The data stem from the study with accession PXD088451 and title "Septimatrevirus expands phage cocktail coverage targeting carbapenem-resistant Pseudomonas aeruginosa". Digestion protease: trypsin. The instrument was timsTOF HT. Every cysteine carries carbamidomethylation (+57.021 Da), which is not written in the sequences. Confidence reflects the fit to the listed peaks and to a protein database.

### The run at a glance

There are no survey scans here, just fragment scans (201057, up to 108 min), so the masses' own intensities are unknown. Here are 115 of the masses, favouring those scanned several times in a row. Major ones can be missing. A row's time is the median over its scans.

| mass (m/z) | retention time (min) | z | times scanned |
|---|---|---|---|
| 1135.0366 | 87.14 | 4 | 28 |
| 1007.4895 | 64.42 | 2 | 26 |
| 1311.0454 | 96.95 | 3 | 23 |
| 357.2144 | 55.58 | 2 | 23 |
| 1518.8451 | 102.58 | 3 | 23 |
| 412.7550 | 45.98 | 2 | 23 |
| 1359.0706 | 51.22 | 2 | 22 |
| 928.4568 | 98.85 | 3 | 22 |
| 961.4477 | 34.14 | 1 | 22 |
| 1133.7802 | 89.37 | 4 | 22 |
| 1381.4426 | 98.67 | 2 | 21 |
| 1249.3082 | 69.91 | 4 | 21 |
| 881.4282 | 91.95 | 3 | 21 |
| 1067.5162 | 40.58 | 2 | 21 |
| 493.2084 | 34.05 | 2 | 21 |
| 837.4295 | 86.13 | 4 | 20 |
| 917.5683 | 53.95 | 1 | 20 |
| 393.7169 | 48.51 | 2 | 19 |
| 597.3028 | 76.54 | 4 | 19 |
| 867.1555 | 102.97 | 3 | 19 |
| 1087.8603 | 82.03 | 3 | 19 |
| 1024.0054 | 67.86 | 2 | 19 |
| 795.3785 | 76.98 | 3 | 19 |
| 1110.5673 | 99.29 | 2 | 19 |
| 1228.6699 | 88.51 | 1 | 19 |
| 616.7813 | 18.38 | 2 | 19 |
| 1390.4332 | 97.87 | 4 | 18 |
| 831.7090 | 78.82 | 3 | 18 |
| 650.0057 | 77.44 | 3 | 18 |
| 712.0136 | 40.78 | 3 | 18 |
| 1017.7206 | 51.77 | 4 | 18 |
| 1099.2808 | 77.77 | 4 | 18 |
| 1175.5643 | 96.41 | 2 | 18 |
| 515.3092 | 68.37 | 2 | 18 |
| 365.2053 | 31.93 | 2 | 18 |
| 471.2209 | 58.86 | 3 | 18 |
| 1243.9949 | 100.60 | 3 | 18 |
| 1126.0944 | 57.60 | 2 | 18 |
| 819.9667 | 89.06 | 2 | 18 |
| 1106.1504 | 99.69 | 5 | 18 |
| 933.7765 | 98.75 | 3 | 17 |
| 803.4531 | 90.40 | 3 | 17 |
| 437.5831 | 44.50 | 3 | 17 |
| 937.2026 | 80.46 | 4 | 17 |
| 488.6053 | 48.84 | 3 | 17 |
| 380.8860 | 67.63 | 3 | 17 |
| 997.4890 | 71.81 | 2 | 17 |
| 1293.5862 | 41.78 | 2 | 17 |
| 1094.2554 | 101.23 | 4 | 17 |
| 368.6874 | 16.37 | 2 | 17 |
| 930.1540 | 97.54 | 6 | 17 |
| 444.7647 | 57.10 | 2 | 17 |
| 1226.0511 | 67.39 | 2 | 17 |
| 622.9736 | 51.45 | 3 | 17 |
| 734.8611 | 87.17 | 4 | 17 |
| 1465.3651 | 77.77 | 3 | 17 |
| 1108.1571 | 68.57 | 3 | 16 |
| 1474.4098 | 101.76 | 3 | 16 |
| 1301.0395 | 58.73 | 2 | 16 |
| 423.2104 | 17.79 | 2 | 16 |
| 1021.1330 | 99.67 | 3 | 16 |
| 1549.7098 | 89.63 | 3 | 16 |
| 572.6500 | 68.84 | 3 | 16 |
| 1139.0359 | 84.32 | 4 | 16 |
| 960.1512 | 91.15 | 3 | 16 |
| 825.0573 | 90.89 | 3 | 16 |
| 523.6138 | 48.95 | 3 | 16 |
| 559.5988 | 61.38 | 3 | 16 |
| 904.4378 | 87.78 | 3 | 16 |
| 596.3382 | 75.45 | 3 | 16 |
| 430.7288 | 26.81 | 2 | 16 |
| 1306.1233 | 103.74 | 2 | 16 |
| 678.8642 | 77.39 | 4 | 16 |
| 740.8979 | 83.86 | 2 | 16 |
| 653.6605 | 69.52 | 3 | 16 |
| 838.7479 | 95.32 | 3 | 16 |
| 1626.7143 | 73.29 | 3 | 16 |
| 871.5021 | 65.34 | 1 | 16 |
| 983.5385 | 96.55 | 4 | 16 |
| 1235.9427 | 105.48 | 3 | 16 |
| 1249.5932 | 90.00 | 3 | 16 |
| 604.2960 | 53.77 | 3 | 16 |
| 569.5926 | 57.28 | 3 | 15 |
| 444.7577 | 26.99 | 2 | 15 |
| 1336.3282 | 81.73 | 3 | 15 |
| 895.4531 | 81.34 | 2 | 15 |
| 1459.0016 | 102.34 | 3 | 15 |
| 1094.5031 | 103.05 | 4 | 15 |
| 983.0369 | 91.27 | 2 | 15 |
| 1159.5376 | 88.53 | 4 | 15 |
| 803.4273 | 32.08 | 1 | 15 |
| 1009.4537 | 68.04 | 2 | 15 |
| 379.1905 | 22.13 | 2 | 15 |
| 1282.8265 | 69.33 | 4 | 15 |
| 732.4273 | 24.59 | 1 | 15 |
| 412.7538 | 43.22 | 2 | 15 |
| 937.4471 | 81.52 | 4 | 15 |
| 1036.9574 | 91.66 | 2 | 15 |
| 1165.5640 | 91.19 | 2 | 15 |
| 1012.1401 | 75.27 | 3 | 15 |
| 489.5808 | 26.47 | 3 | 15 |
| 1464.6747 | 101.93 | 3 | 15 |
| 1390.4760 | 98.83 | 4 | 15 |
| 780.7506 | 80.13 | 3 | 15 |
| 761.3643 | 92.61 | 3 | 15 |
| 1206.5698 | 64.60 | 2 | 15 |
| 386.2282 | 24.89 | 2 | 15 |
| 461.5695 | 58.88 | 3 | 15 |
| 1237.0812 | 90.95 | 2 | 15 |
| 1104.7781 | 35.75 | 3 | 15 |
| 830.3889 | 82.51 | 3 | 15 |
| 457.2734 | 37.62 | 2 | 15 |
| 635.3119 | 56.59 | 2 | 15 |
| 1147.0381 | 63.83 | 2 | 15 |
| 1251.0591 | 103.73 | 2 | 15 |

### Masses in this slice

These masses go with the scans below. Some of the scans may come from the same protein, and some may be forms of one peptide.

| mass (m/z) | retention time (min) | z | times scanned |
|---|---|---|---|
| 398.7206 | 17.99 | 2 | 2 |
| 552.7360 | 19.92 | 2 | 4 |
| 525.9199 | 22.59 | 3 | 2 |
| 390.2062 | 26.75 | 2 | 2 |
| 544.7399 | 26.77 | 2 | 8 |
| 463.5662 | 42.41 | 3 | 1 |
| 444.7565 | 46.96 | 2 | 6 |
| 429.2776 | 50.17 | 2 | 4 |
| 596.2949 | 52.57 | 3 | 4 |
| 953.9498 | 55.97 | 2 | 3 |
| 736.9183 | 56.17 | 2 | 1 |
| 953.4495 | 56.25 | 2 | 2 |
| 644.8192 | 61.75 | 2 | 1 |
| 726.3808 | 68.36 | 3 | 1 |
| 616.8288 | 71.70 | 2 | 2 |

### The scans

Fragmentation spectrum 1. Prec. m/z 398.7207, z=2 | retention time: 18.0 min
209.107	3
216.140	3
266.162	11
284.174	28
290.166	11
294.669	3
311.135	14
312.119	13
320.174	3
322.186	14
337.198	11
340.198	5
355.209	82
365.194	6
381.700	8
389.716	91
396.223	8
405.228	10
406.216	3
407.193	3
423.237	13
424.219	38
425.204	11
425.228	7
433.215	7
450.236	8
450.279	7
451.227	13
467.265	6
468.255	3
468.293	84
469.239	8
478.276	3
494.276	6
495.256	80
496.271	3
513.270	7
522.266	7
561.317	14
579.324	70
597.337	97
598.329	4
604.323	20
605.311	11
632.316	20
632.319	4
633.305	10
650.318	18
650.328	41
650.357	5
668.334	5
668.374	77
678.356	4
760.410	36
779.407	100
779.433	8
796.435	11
Identified fragments: y2-H2O 266.162 | y2 284.174 | y5-H2O(2+) 290.166 | b3-H2O 311.135 | b3-NH3 312.119 | internal LAH 322.186 | y3-H2O 337.198 | y3 355.209 | parent-H2O(2+) 389.716 | b4-H2O 424.219 | b4-NH3 425.204 | y4 468.293 | b5-H2O 495.256 | b5 513.270 | y5-H2O 579.324 | y5 597.337 | b6-H2O 632.316 | b6-NH3 633.305 | b6 650.328 | y6-H2O 650.357 | y6 668.374 | parent 796.435
Best match: QAELAHK (99%)

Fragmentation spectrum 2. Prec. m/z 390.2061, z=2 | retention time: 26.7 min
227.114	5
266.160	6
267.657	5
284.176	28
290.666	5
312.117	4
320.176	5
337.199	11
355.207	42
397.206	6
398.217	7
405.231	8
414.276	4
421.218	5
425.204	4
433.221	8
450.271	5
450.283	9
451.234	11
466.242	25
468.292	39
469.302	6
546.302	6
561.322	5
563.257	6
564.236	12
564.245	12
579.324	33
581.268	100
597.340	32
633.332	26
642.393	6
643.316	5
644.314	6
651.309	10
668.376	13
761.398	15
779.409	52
Relative to scan 1, this peptide measures about 17.03 Da lighter. Recurring here: that scan's y2, y3, y4, y5 and y6.
Identified fragments: y2-H2O 266.160 | y2 284.176 | b3 312.117 | y3-H2O 337.199 | y3 355.207 | a4 397.206 | b4 425.204 | y4-H2O 450.283 | internal ELAH 451.234 | y4 468.292 | y5-H2O 579.324 | y5 597.340 | y6 668.376 | parent 779.409
Best match: (pyro)-QAELAHK (99%)

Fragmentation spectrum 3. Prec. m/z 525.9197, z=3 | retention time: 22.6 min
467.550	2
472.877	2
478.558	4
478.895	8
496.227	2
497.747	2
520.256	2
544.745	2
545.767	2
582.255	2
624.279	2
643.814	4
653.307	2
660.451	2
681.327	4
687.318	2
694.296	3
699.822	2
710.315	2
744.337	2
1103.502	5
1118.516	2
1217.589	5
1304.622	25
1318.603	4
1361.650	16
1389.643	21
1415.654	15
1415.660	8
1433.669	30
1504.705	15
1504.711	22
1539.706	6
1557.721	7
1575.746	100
Identified fragments: y12(3+) 478.558 | b9(2+) 497.747 | y5 582.255 | y11-H2O(2+) 643.814 | y6 710.315 | y13-NH3(2+) 744.337 | y10 1217.589 | y11 1304.622 | a12 1361.650 | b12 1389.643 | y12-H2O 1415.654 | y12 1433.669 | y13 1504.705 | parent 1575.746
Best match: AAESLKEHQEEHPA (99%)

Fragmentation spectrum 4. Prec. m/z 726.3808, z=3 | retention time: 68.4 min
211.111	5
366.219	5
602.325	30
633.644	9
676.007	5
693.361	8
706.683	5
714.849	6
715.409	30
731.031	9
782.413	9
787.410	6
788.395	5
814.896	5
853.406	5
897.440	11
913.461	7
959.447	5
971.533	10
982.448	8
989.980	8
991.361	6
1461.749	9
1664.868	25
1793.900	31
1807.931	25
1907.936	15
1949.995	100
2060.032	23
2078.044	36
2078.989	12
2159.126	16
Identified fragments: b2-NH3 211.111 | b4-H2O 366.219 | y6 602.325 | y7 715.409 | y14(2+) 782.413 | y16(2+) 897.440 | y9 971.533 | y15 1664.868 | y16 1793.900 | y18 1949.995 | y19-H2O 2060.032 | y19 2078.044
Best match: VQGVETTLEVQQQLGDGVVR with a sodium ion in place of a proton (+21.982 Da); the site is not settled (40%)

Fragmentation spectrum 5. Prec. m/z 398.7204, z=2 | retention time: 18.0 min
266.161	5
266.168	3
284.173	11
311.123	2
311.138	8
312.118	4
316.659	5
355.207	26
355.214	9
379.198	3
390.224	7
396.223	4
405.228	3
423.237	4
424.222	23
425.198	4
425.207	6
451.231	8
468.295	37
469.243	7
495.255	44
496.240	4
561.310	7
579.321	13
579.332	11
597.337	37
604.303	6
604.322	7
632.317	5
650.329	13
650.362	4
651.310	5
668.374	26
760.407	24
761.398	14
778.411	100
The same precursor as scan 1 and at about the same time. Recurring here: scan 1's b6, y2, y3, y4, y5 and y6.
Identified fragments: y2-H2O 266.161 | y2 284.173 | b3-H2O 311.138 | b3-NH3 312.118 | b6-H2O(2+) 316.659 | y3 355.207 | b4-H2O 424.222 | b4-NH3 425.207 | internal ELAH 451.231 | y4 468.295 | b5-H2O 495.255 | b5-NH3 496.240 | y5 597.337 | b6-H2O 632.317 | b6 650.329 | y6-H2O 650.362 | y6 668.374
Best match: QAELAHK (99%)

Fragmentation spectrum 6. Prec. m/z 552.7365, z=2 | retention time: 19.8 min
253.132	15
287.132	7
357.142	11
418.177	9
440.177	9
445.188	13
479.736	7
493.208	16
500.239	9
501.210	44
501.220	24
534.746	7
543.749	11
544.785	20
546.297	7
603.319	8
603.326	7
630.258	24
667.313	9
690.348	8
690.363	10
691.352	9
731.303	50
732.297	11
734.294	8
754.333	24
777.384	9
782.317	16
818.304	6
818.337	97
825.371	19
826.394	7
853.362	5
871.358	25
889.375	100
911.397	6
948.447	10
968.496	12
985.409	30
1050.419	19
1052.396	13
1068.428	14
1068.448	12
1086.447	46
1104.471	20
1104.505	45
Identified fragments: y2 253.132 | b3 287.132 | b4-NH3 357.142 | y8(2+) 445.188 | y9-H2O(2+) 493.208 | y4 501.210 | y5 630.258 | y6 731.303 | y7-CH4SO 754.333 | y7 818.337 | y8-CH4SO 825.371 | y8-H2O 871.358 | y8 889.375 | y9-H2O 985.409 | parent 1104.471
Best match: TNASTEM(ox)TPH (98%)

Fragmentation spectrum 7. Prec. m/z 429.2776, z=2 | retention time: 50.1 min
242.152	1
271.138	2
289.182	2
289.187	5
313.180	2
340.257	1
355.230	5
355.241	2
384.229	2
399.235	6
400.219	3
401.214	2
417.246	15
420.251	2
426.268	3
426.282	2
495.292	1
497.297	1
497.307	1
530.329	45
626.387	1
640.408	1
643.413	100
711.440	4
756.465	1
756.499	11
Identified fragments: internal LQ 242.152 | internal QAA 271.138 | y3 289.187 | internal LLL 340.257 | y4-H2O 399.235 | y4-NH3 400.219 | y4 417.246 | internal LLQA 426.268 | y5 530.329 | y6-NH3 626.387 | b6 640.408 | y6 643.413 | b7 711.440 | y7 756.499
Best match: TLLLQAAK (99%)

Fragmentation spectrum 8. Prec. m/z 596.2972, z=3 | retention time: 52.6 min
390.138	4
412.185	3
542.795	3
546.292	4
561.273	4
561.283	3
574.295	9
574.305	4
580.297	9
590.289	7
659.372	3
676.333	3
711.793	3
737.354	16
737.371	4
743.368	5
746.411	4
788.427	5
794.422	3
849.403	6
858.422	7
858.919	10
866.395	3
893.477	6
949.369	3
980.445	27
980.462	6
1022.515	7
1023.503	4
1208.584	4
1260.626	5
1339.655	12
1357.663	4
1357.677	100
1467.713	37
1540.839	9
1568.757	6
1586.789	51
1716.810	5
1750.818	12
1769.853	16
Identified fragments: b4-H2O 412.185 | y5 546.292 | y10(2+) 580.297 | parent-H2O(3+) 590.289 | y6 659.372 | y13(2+) 743.368 | y7 746.411 | y15-H2O(2+) 849.403 | y15(2+) 858.422 | y15(2+) isotope 858.919 | y8 893.477 | y9 1022.515 | y11 1260.626 | y12-H2O 1339.655 | y12 1357.677 | y13-H2O 1467.713 | y14-H2O 1568.757 | y14 1586.789
Best match: AETQPTHEFSLDNGLK (99%)

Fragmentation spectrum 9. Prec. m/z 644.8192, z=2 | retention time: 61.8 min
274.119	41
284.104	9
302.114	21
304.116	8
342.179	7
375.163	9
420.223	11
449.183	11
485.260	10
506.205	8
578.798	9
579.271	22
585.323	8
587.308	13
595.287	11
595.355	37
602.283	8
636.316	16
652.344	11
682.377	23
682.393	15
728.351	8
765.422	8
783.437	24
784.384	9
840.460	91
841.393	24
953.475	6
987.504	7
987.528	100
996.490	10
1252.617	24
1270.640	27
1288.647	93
Identified fragments: a2 274.119 | b2-H2O 284.104 | b2 302.114 | b3 449.183 | y9-H2O(2+) 485.260 | b4 506.205 | y10-NH3(2+) 578.798 | y10(2+) 587.308 | y5 595.355 | y6 682.393 | y7-H2O 765.422 | y7 783.437 | y8 840.460 | y9 987.528
Best match: DWFGTSPLTHK (99%)

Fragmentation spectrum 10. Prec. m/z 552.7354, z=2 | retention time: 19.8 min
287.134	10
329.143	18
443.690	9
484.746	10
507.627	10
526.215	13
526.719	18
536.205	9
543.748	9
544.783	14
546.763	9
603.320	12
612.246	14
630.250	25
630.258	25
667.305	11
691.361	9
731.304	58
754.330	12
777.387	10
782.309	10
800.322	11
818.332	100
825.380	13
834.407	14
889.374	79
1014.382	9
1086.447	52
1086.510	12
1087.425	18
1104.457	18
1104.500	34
Same precursor as scan 6 and at about the same time. Recurring here: scan 6's b3, y5, y6, y7 and y8.
Identified fragments: b3 287.134 | y5-H2O 612.246 | y5 630.258 | y6-CH4SO 667.305 | y6 731.304 | y7-H2O 800.322 | y7 818.332 | y8-CH4SO 825.380 | y8 889.374 | parent 1104.457
Best match: TNASTEM(ox)TPH (80%) / TNASTEMTPH(ox) (5%)
Same sequence; the site is what is uncertain.

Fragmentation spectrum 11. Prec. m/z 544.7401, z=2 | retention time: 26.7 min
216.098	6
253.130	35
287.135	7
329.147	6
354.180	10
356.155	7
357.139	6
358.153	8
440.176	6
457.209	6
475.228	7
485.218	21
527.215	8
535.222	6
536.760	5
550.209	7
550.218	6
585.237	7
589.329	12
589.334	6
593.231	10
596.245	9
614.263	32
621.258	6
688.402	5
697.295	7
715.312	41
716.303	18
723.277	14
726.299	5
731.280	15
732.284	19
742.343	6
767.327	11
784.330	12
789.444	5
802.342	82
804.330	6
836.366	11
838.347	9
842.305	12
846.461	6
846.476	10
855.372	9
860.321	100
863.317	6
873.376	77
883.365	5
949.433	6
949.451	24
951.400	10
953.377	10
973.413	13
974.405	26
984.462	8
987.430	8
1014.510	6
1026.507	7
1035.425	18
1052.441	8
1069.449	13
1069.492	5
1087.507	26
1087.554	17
Relative to scan 6, this peptide measures about 15.99 Da lighter. Shared peaks include that scan's b3 and y2. Shifted by that mass: scan 6's y4 to 485.218, y5 to 614.263, y6 to 715.312, y7 to 802.342, y8 to 873.376.
Identified fragments: b2 216.098 | y2 253.130 | b3 287.135 | y3 354.180 | b4-H2O 356.155 | b4-NH3 357.139 | y6(2+) 358.153 | b5-H2O 457.209 | y4 485.218 | y5-H2O 596.245 | y5 614.263 | y6-H2O 697.295 | y6 715.312 | y7-H2O 784.330 | y7 802.342 | y8-H2O 855.372 | y8 873.376 | y9 987.430
Best match: TNASTEMTPH (99%)

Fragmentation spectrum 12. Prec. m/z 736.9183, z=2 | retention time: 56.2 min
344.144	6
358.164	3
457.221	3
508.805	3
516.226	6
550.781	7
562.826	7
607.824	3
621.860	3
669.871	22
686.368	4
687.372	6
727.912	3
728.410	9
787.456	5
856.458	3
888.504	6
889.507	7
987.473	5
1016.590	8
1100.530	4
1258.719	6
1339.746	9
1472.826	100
Identified fragments: b3 344.144 | b4 457.221 | y9(2+) 508.805 | b10(2+) 550.781 | b6 686.368 | y12(2+) 687.372 | parent-H2O(2+) 727.912 | parent-NH3(2+) 728.410 | y7 787.456 | y8 888.504 | y8 isotope 889.507 | b9 987.473 | y9 1016.590 | b10 1100.530 | y11 1258.719
Best match: VDELKTGDEILIK (99%)
Protein: Uncharacterized protein (A0A6M4B7M9, Pseudomonas phage Epa15)

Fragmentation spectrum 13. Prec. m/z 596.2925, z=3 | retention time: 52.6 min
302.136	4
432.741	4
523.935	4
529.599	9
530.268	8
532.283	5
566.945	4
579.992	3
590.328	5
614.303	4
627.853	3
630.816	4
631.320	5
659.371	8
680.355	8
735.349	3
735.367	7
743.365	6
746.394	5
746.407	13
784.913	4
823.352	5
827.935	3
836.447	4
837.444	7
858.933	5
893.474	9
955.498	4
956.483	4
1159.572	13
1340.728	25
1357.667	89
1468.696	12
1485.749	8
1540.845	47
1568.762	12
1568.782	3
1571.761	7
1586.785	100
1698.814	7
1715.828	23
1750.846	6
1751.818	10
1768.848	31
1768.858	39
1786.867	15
Same precursor as scan 8 and at about the same time. The peaks in common include that scan's y6, y7, y8, y12, y13(2+) and y14.
Identified fragments: b3 302.136 | y14(3+) 529.599 | y11(2+) 630.816 | y11(2+) isotope 631.320 | y6 659.371 | y13(2+) 743.365 | y7 746.407 | y8 893.474 | y10 1159.572 | y12 1357.667 | y13-NH3 1468.696 | y13 1485.749 | y14-H2O 1568.762 | y14 1586.785 | y15-NH3 1698.814 | y15 1715.828 | parent 1786.867
Best match: AETQPTHEFSLDNGLK (99%)

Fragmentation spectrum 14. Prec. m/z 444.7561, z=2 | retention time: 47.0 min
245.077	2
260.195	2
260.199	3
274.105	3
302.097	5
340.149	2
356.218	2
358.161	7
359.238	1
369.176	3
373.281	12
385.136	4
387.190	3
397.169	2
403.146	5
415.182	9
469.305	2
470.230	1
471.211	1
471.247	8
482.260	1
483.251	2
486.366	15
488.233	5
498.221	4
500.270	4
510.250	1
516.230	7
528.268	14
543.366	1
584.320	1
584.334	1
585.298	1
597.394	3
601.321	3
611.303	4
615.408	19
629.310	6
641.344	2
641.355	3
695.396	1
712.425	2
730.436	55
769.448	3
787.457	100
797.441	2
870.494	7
Identified fragments: internal DE 245.077 | y2 260.195 | b3 274.105 | internal GDE 302.097 | internal DEI-H2O 340.149 | internal EIL 356.218 | internal DEI 358.161 | y3 373.281 | b4-H2O 385.136 | b4 403.146 | internal GDEI 415.182 | internal EILI 469.305 | internal DEIL 471.247 | y4 486.366 | a5 488.233 | b5-H2O 498.221 | b5 516.230 | y5-H2O 597.394 | a6 601.321 | b6-H2O 611.303 | y5 615.408 | b6 629.310 | y6-H2O 712.425 | y6 730.436 | y7-H2O 769.448 | y7 787.457
Best match: TGDEILIK (99%)
Protein: Uncharacterized protein (A0A6M4B7M9, Pseudomonas phage Epa15)

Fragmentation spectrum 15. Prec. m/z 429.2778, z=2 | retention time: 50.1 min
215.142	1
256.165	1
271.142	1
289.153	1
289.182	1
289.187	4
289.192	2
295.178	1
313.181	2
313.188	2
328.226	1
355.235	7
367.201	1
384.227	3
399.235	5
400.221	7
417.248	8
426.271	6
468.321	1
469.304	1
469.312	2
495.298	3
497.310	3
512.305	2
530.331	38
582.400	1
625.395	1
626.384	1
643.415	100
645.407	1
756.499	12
The same precursor as scan 7 and at about the same time. The peaks in common include scan 7's y3, y4, y5, y6 and y7.
Identified fragments: b2 215.142 | internal QAA 271.142 | y3 289.187 | internal LQA 313.188 | b3 328.226 | internal LLQ 355.235 | internal LQAA 384.227 | y4-H2O 399.235 | y4-NH3 400.221 | y4 417.248 | internal LLQA 426.271 | internal LLLQ 468.321 | y5 530.331 | y6-NH3 626.384 | y6 643.415 | y7 756.499
Best match: TLLLQAAK (99%)

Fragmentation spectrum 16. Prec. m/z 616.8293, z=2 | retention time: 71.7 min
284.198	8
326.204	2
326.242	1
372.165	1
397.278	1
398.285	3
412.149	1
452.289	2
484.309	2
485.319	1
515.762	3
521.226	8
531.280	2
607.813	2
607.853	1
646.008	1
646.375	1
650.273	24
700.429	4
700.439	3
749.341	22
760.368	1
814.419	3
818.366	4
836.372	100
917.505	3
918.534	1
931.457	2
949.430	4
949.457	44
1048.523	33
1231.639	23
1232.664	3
Identified fragments: b3 284.198 | internal IVL 326.242 | b4 397.278 | b5 484.309 | y8-H2O(2+) 515.762 | y3 521.226 | parent-H2O(2+) 607.813 | y4 650.273 | y5 749.341 | y6-H2O 818.366 | y6 836.372 | y7-H2O 931.457 | y7 949.457 | y8 1048.523
Best match: AIVLSVECWR (99%)
Protein: Uncharacterized protein (A0A6M4B7M9, Pseudomonas phage Epa15)

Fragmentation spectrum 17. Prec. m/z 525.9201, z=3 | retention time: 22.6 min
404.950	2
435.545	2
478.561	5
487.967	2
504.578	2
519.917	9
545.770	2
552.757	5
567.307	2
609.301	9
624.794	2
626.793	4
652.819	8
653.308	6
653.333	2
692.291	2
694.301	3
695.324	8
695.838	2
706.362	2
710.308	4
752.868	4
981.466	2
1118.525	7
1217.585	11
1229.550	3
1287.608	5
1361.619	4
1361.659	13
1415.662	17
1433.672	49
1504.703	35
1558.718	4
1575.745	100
The same precursor as scan 3 and at about the same time. The peaks in common include that scan's y6, y10, y12, y12(3+) and y13.
Identified fragments: y11(3+) 435.545 | y12(3+) 478.561 | parent-H2O(3+) 519.917 | y9(2+) 552.757 | y10(2+) 609.301 | b11(2+) 626.793 | y11(2+) 652.819 | y6-H2O 692.291 | b12(2+) 695.324 | y6 710.308 | y13(2+) 752.868 | y10 1217.585 | y11-NH3 1287.608 | y12-H2O 1415.662 | y12 1433.672 | y13 1504.703 | parent 1575.745
Best match: AAESLKEHQEEHPA (99%)

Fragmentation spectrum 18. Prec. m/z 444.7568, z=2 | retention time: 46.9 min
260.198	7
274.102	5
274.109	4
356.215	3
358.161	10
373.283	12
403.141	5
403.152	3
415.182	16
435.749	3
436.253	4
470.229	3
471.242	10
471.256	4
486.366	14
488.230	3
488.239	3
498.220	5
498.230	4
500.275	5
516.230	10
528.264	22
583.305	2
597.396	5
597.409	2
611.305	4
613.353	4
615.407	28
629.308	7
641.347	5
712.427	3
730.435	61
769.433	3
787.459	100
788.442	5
The same precursor as scan 14 and at about the same time. The peaks in common include that scan's b5, b6, y2, y3, y4, y5, y6 and y7.
Identified fragments: y2 260.198 | b3 274.102 | internal DEI 358.161 | y3 373.283 | b4 403.141 | internal GDEI 415.182 | parent-H2O(2+) 435.749 | internal DEIL 471.242 | y4 486.366 | a5 488.239 | b5-H2O 498.220 | b5 516.230 | y5-H2O 597.396 | b6-H2O 611.305 | y5 615.407 | b6 629.308 | y6-H2O 712.427 | y6 730.435 | y7-H2O 769.433 | y7 787.459
Best match: TGDEILIK (99%)
Protein: Uncharacterized protein (A0A6M4B7M9, Pseudomonas phage Epa15)

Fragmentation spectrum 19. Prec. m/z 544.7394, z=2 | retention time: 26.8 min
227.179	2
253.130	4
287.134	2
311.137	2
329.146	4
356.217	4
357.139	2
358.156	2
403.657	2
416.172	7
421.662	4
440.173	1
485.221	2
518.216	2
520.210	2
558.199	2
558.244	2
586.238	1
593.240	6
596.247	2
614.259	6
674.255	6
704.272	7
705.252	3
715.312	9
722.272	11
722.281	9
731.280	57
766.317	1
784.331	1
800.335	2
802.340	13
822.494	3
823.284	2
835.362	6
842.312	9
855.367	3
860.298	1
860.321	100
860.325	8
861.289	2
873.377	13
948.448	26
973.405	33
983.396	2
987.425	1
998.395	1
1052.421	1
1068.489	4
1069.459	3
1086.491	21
The same precursor as scan 11 and at about the same time. Recurring here: that scan's y2, y4, y5, y6, y6(2+), y7, y8 and y9.
Identified fragments: y2 253.130 | b3 287.134 | b4-NH3 357.139 | y6(2+) 358.156 | y4 485.221 | b6-H2O 586.238 | y5-H2O 596.247 | y5 614.259 | y6 715.312 | y7-H2O 784.331 | y7 802.340 | y8-H2O 855.367 | y8 873.377 | y9 987.425
Best match: TNASTEMTPH (90%)

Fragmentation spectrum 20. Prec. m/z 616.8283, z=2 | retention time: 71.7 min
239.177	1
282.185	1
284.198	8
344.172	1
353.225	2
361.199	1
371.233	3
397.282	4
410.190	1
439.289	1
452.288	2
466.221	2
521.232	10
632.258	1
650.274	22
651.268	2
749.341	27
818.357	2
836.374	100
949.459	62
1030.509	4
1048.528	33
The same precursor as scan 16 and at about the same time. The peaks in common include that scan's b3, b4, y3, y4, y5, y6, y7 and y8.
Identified fragments: b3 284.198 | y2-NH3 344.172 | y2 361.199 | b4 397.282 | y3 521.232 | y4-H2O 632.258 | y4 650.274 | y5 749.341 | y6-H2O 818.357 | y6 836.374 | y7 949.459 | y8-H2O 1030.509 | y8 1048.528
Best match: AIVLSVECWR (99%)
Protein: Uncharacterized protein (A0A6M4B7M9, Pseudomonas phage Epa15)

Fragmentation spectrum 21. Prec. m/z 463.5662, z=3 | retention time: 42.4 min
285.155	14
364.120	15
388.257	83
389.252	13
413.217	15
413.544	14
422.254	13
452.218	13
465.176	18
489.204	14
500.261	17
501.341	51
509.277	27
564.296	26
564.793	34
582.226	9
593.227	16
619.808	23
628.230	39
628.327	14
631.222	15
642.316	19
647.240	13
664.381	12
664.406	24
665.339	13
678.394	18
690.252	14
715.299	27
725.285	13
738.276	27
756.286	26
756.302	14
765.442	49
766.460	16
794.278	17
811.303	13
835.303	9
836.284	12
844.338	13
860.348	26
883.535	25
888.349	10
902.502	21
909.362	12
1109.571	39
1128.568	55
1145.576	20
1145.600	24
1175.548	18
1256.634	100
Identified fragments: y4 388.257 | y5 501.341 | y9(2+) 509.277 | y10-H2O(2+) 564.296 | y10-NH3(2+) 564.793 | y11-H2O(2+) 628.327 | y6 664.406 | b6 725.285 | b7 888.349 | y8 902.502 | y10-NH3 1128.568 | y10 1145.600 | y11-NH3 1256.634
Best match: DQQDHTYILGAK (99%)

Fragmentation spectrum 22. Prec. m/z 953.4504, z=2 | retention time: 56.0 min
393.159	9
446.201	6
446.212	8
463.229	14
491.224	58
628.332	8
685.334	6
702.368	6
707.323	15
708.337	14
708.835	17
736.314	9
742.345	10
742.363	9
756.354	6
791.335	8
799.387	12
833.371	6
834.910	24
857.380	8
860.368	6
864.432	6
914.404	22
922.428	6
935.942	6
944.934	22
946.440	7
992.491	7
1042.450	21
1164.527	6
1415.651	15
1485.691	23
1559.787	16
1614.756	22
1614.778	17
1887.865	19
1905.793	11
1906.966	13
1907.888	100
Identified fragments: a5 463.229 | b5 491.224 | y12(2+) 708.337 | y12(2+) isotope 708.835 | y6 742.345 | y7 857.380 | b8 864.432 | y8 914.404 | parent-NH3(2+) 944.934 | b9 992.491 | y9 1042.450 | b11 1164.527 | y12 1415.651 | y14 1614.756
Best match: YGAQAPLYQGDPYGSYR (90%)

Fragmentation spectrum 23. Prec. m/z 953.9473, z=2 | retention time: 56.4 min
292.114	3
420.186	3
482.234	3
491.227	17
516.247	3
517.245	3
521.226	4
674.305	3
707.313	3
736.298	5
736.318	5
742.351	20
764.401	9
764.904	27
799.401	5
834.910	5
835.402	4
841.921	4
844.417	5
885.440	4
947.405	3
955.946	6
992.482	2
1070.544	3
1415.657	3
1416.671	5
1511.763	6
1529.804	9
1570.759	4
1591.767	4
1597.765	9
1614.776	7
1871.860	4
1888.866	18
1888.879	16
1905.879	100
Identified fragments: b4 420.186 | y4 482.234 | b5 491.227 | y6 742.351 | b9 992.482 | y12 1415.657 | y12 isotope 1416.671 | parent 1905.879
Best match: YGAQAPLYQGDPYGSYR at M+1 (90%)

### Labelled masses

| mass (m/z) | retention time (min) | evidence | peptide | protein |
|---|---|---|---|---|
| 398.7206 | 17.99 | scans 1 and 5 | QAELAHK | - |
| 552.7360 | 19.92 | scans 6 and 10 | TNASTEM(ox)TPH | - |
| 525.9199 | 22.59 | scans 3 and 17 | AAESLKEHQEEHPA | - |
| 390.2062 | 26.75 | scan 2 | (pyro)-QAELAHK | - |
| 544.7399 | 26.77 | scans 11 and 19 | TNASTEMTPH | - |
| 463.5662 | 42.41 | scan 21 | DQQDHTYILGAK | - |
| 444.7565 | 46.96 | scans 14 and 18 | TGDEILIK | Uncharacterized protein (A0A6M4B7M9) |
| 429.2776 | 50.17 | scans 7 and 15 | TLLLQAAK | - |
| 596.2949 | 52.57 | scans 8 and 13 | AETQPTHEFSLDNGLK | - |
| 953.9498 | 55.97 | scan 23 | YGAQAPLYQGDPYGSYR at M+1 | - |
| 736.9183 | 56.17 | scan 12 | VDELKTGDEILIK | Uncharacterized protein (A0A6M4B7M9) |
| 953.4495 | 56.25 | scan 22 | YGAQAPLYQGDPYGSYR | - |
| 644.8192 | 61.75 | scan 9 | DWFGTSPLTHK | - |
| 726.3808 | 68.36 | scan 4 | VQGVETTLEVQQQLGDGVVR plus a sodium ion in place of a proton (+21.982 Da), site not determined (only a guess) | - |
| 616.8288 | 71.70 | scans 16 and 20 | AIVLSVECWR | Uncharacterized protein (A0A6M4B7M9) |

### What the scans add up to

- Scans 12, 14, 16, 18 and 20: 3 peptides of Uncharacterized protein (A0A6M4B7M9, Pseudomonas phage Epa15). These scans cover residues 7-19 and 33-42 of its 76 residues.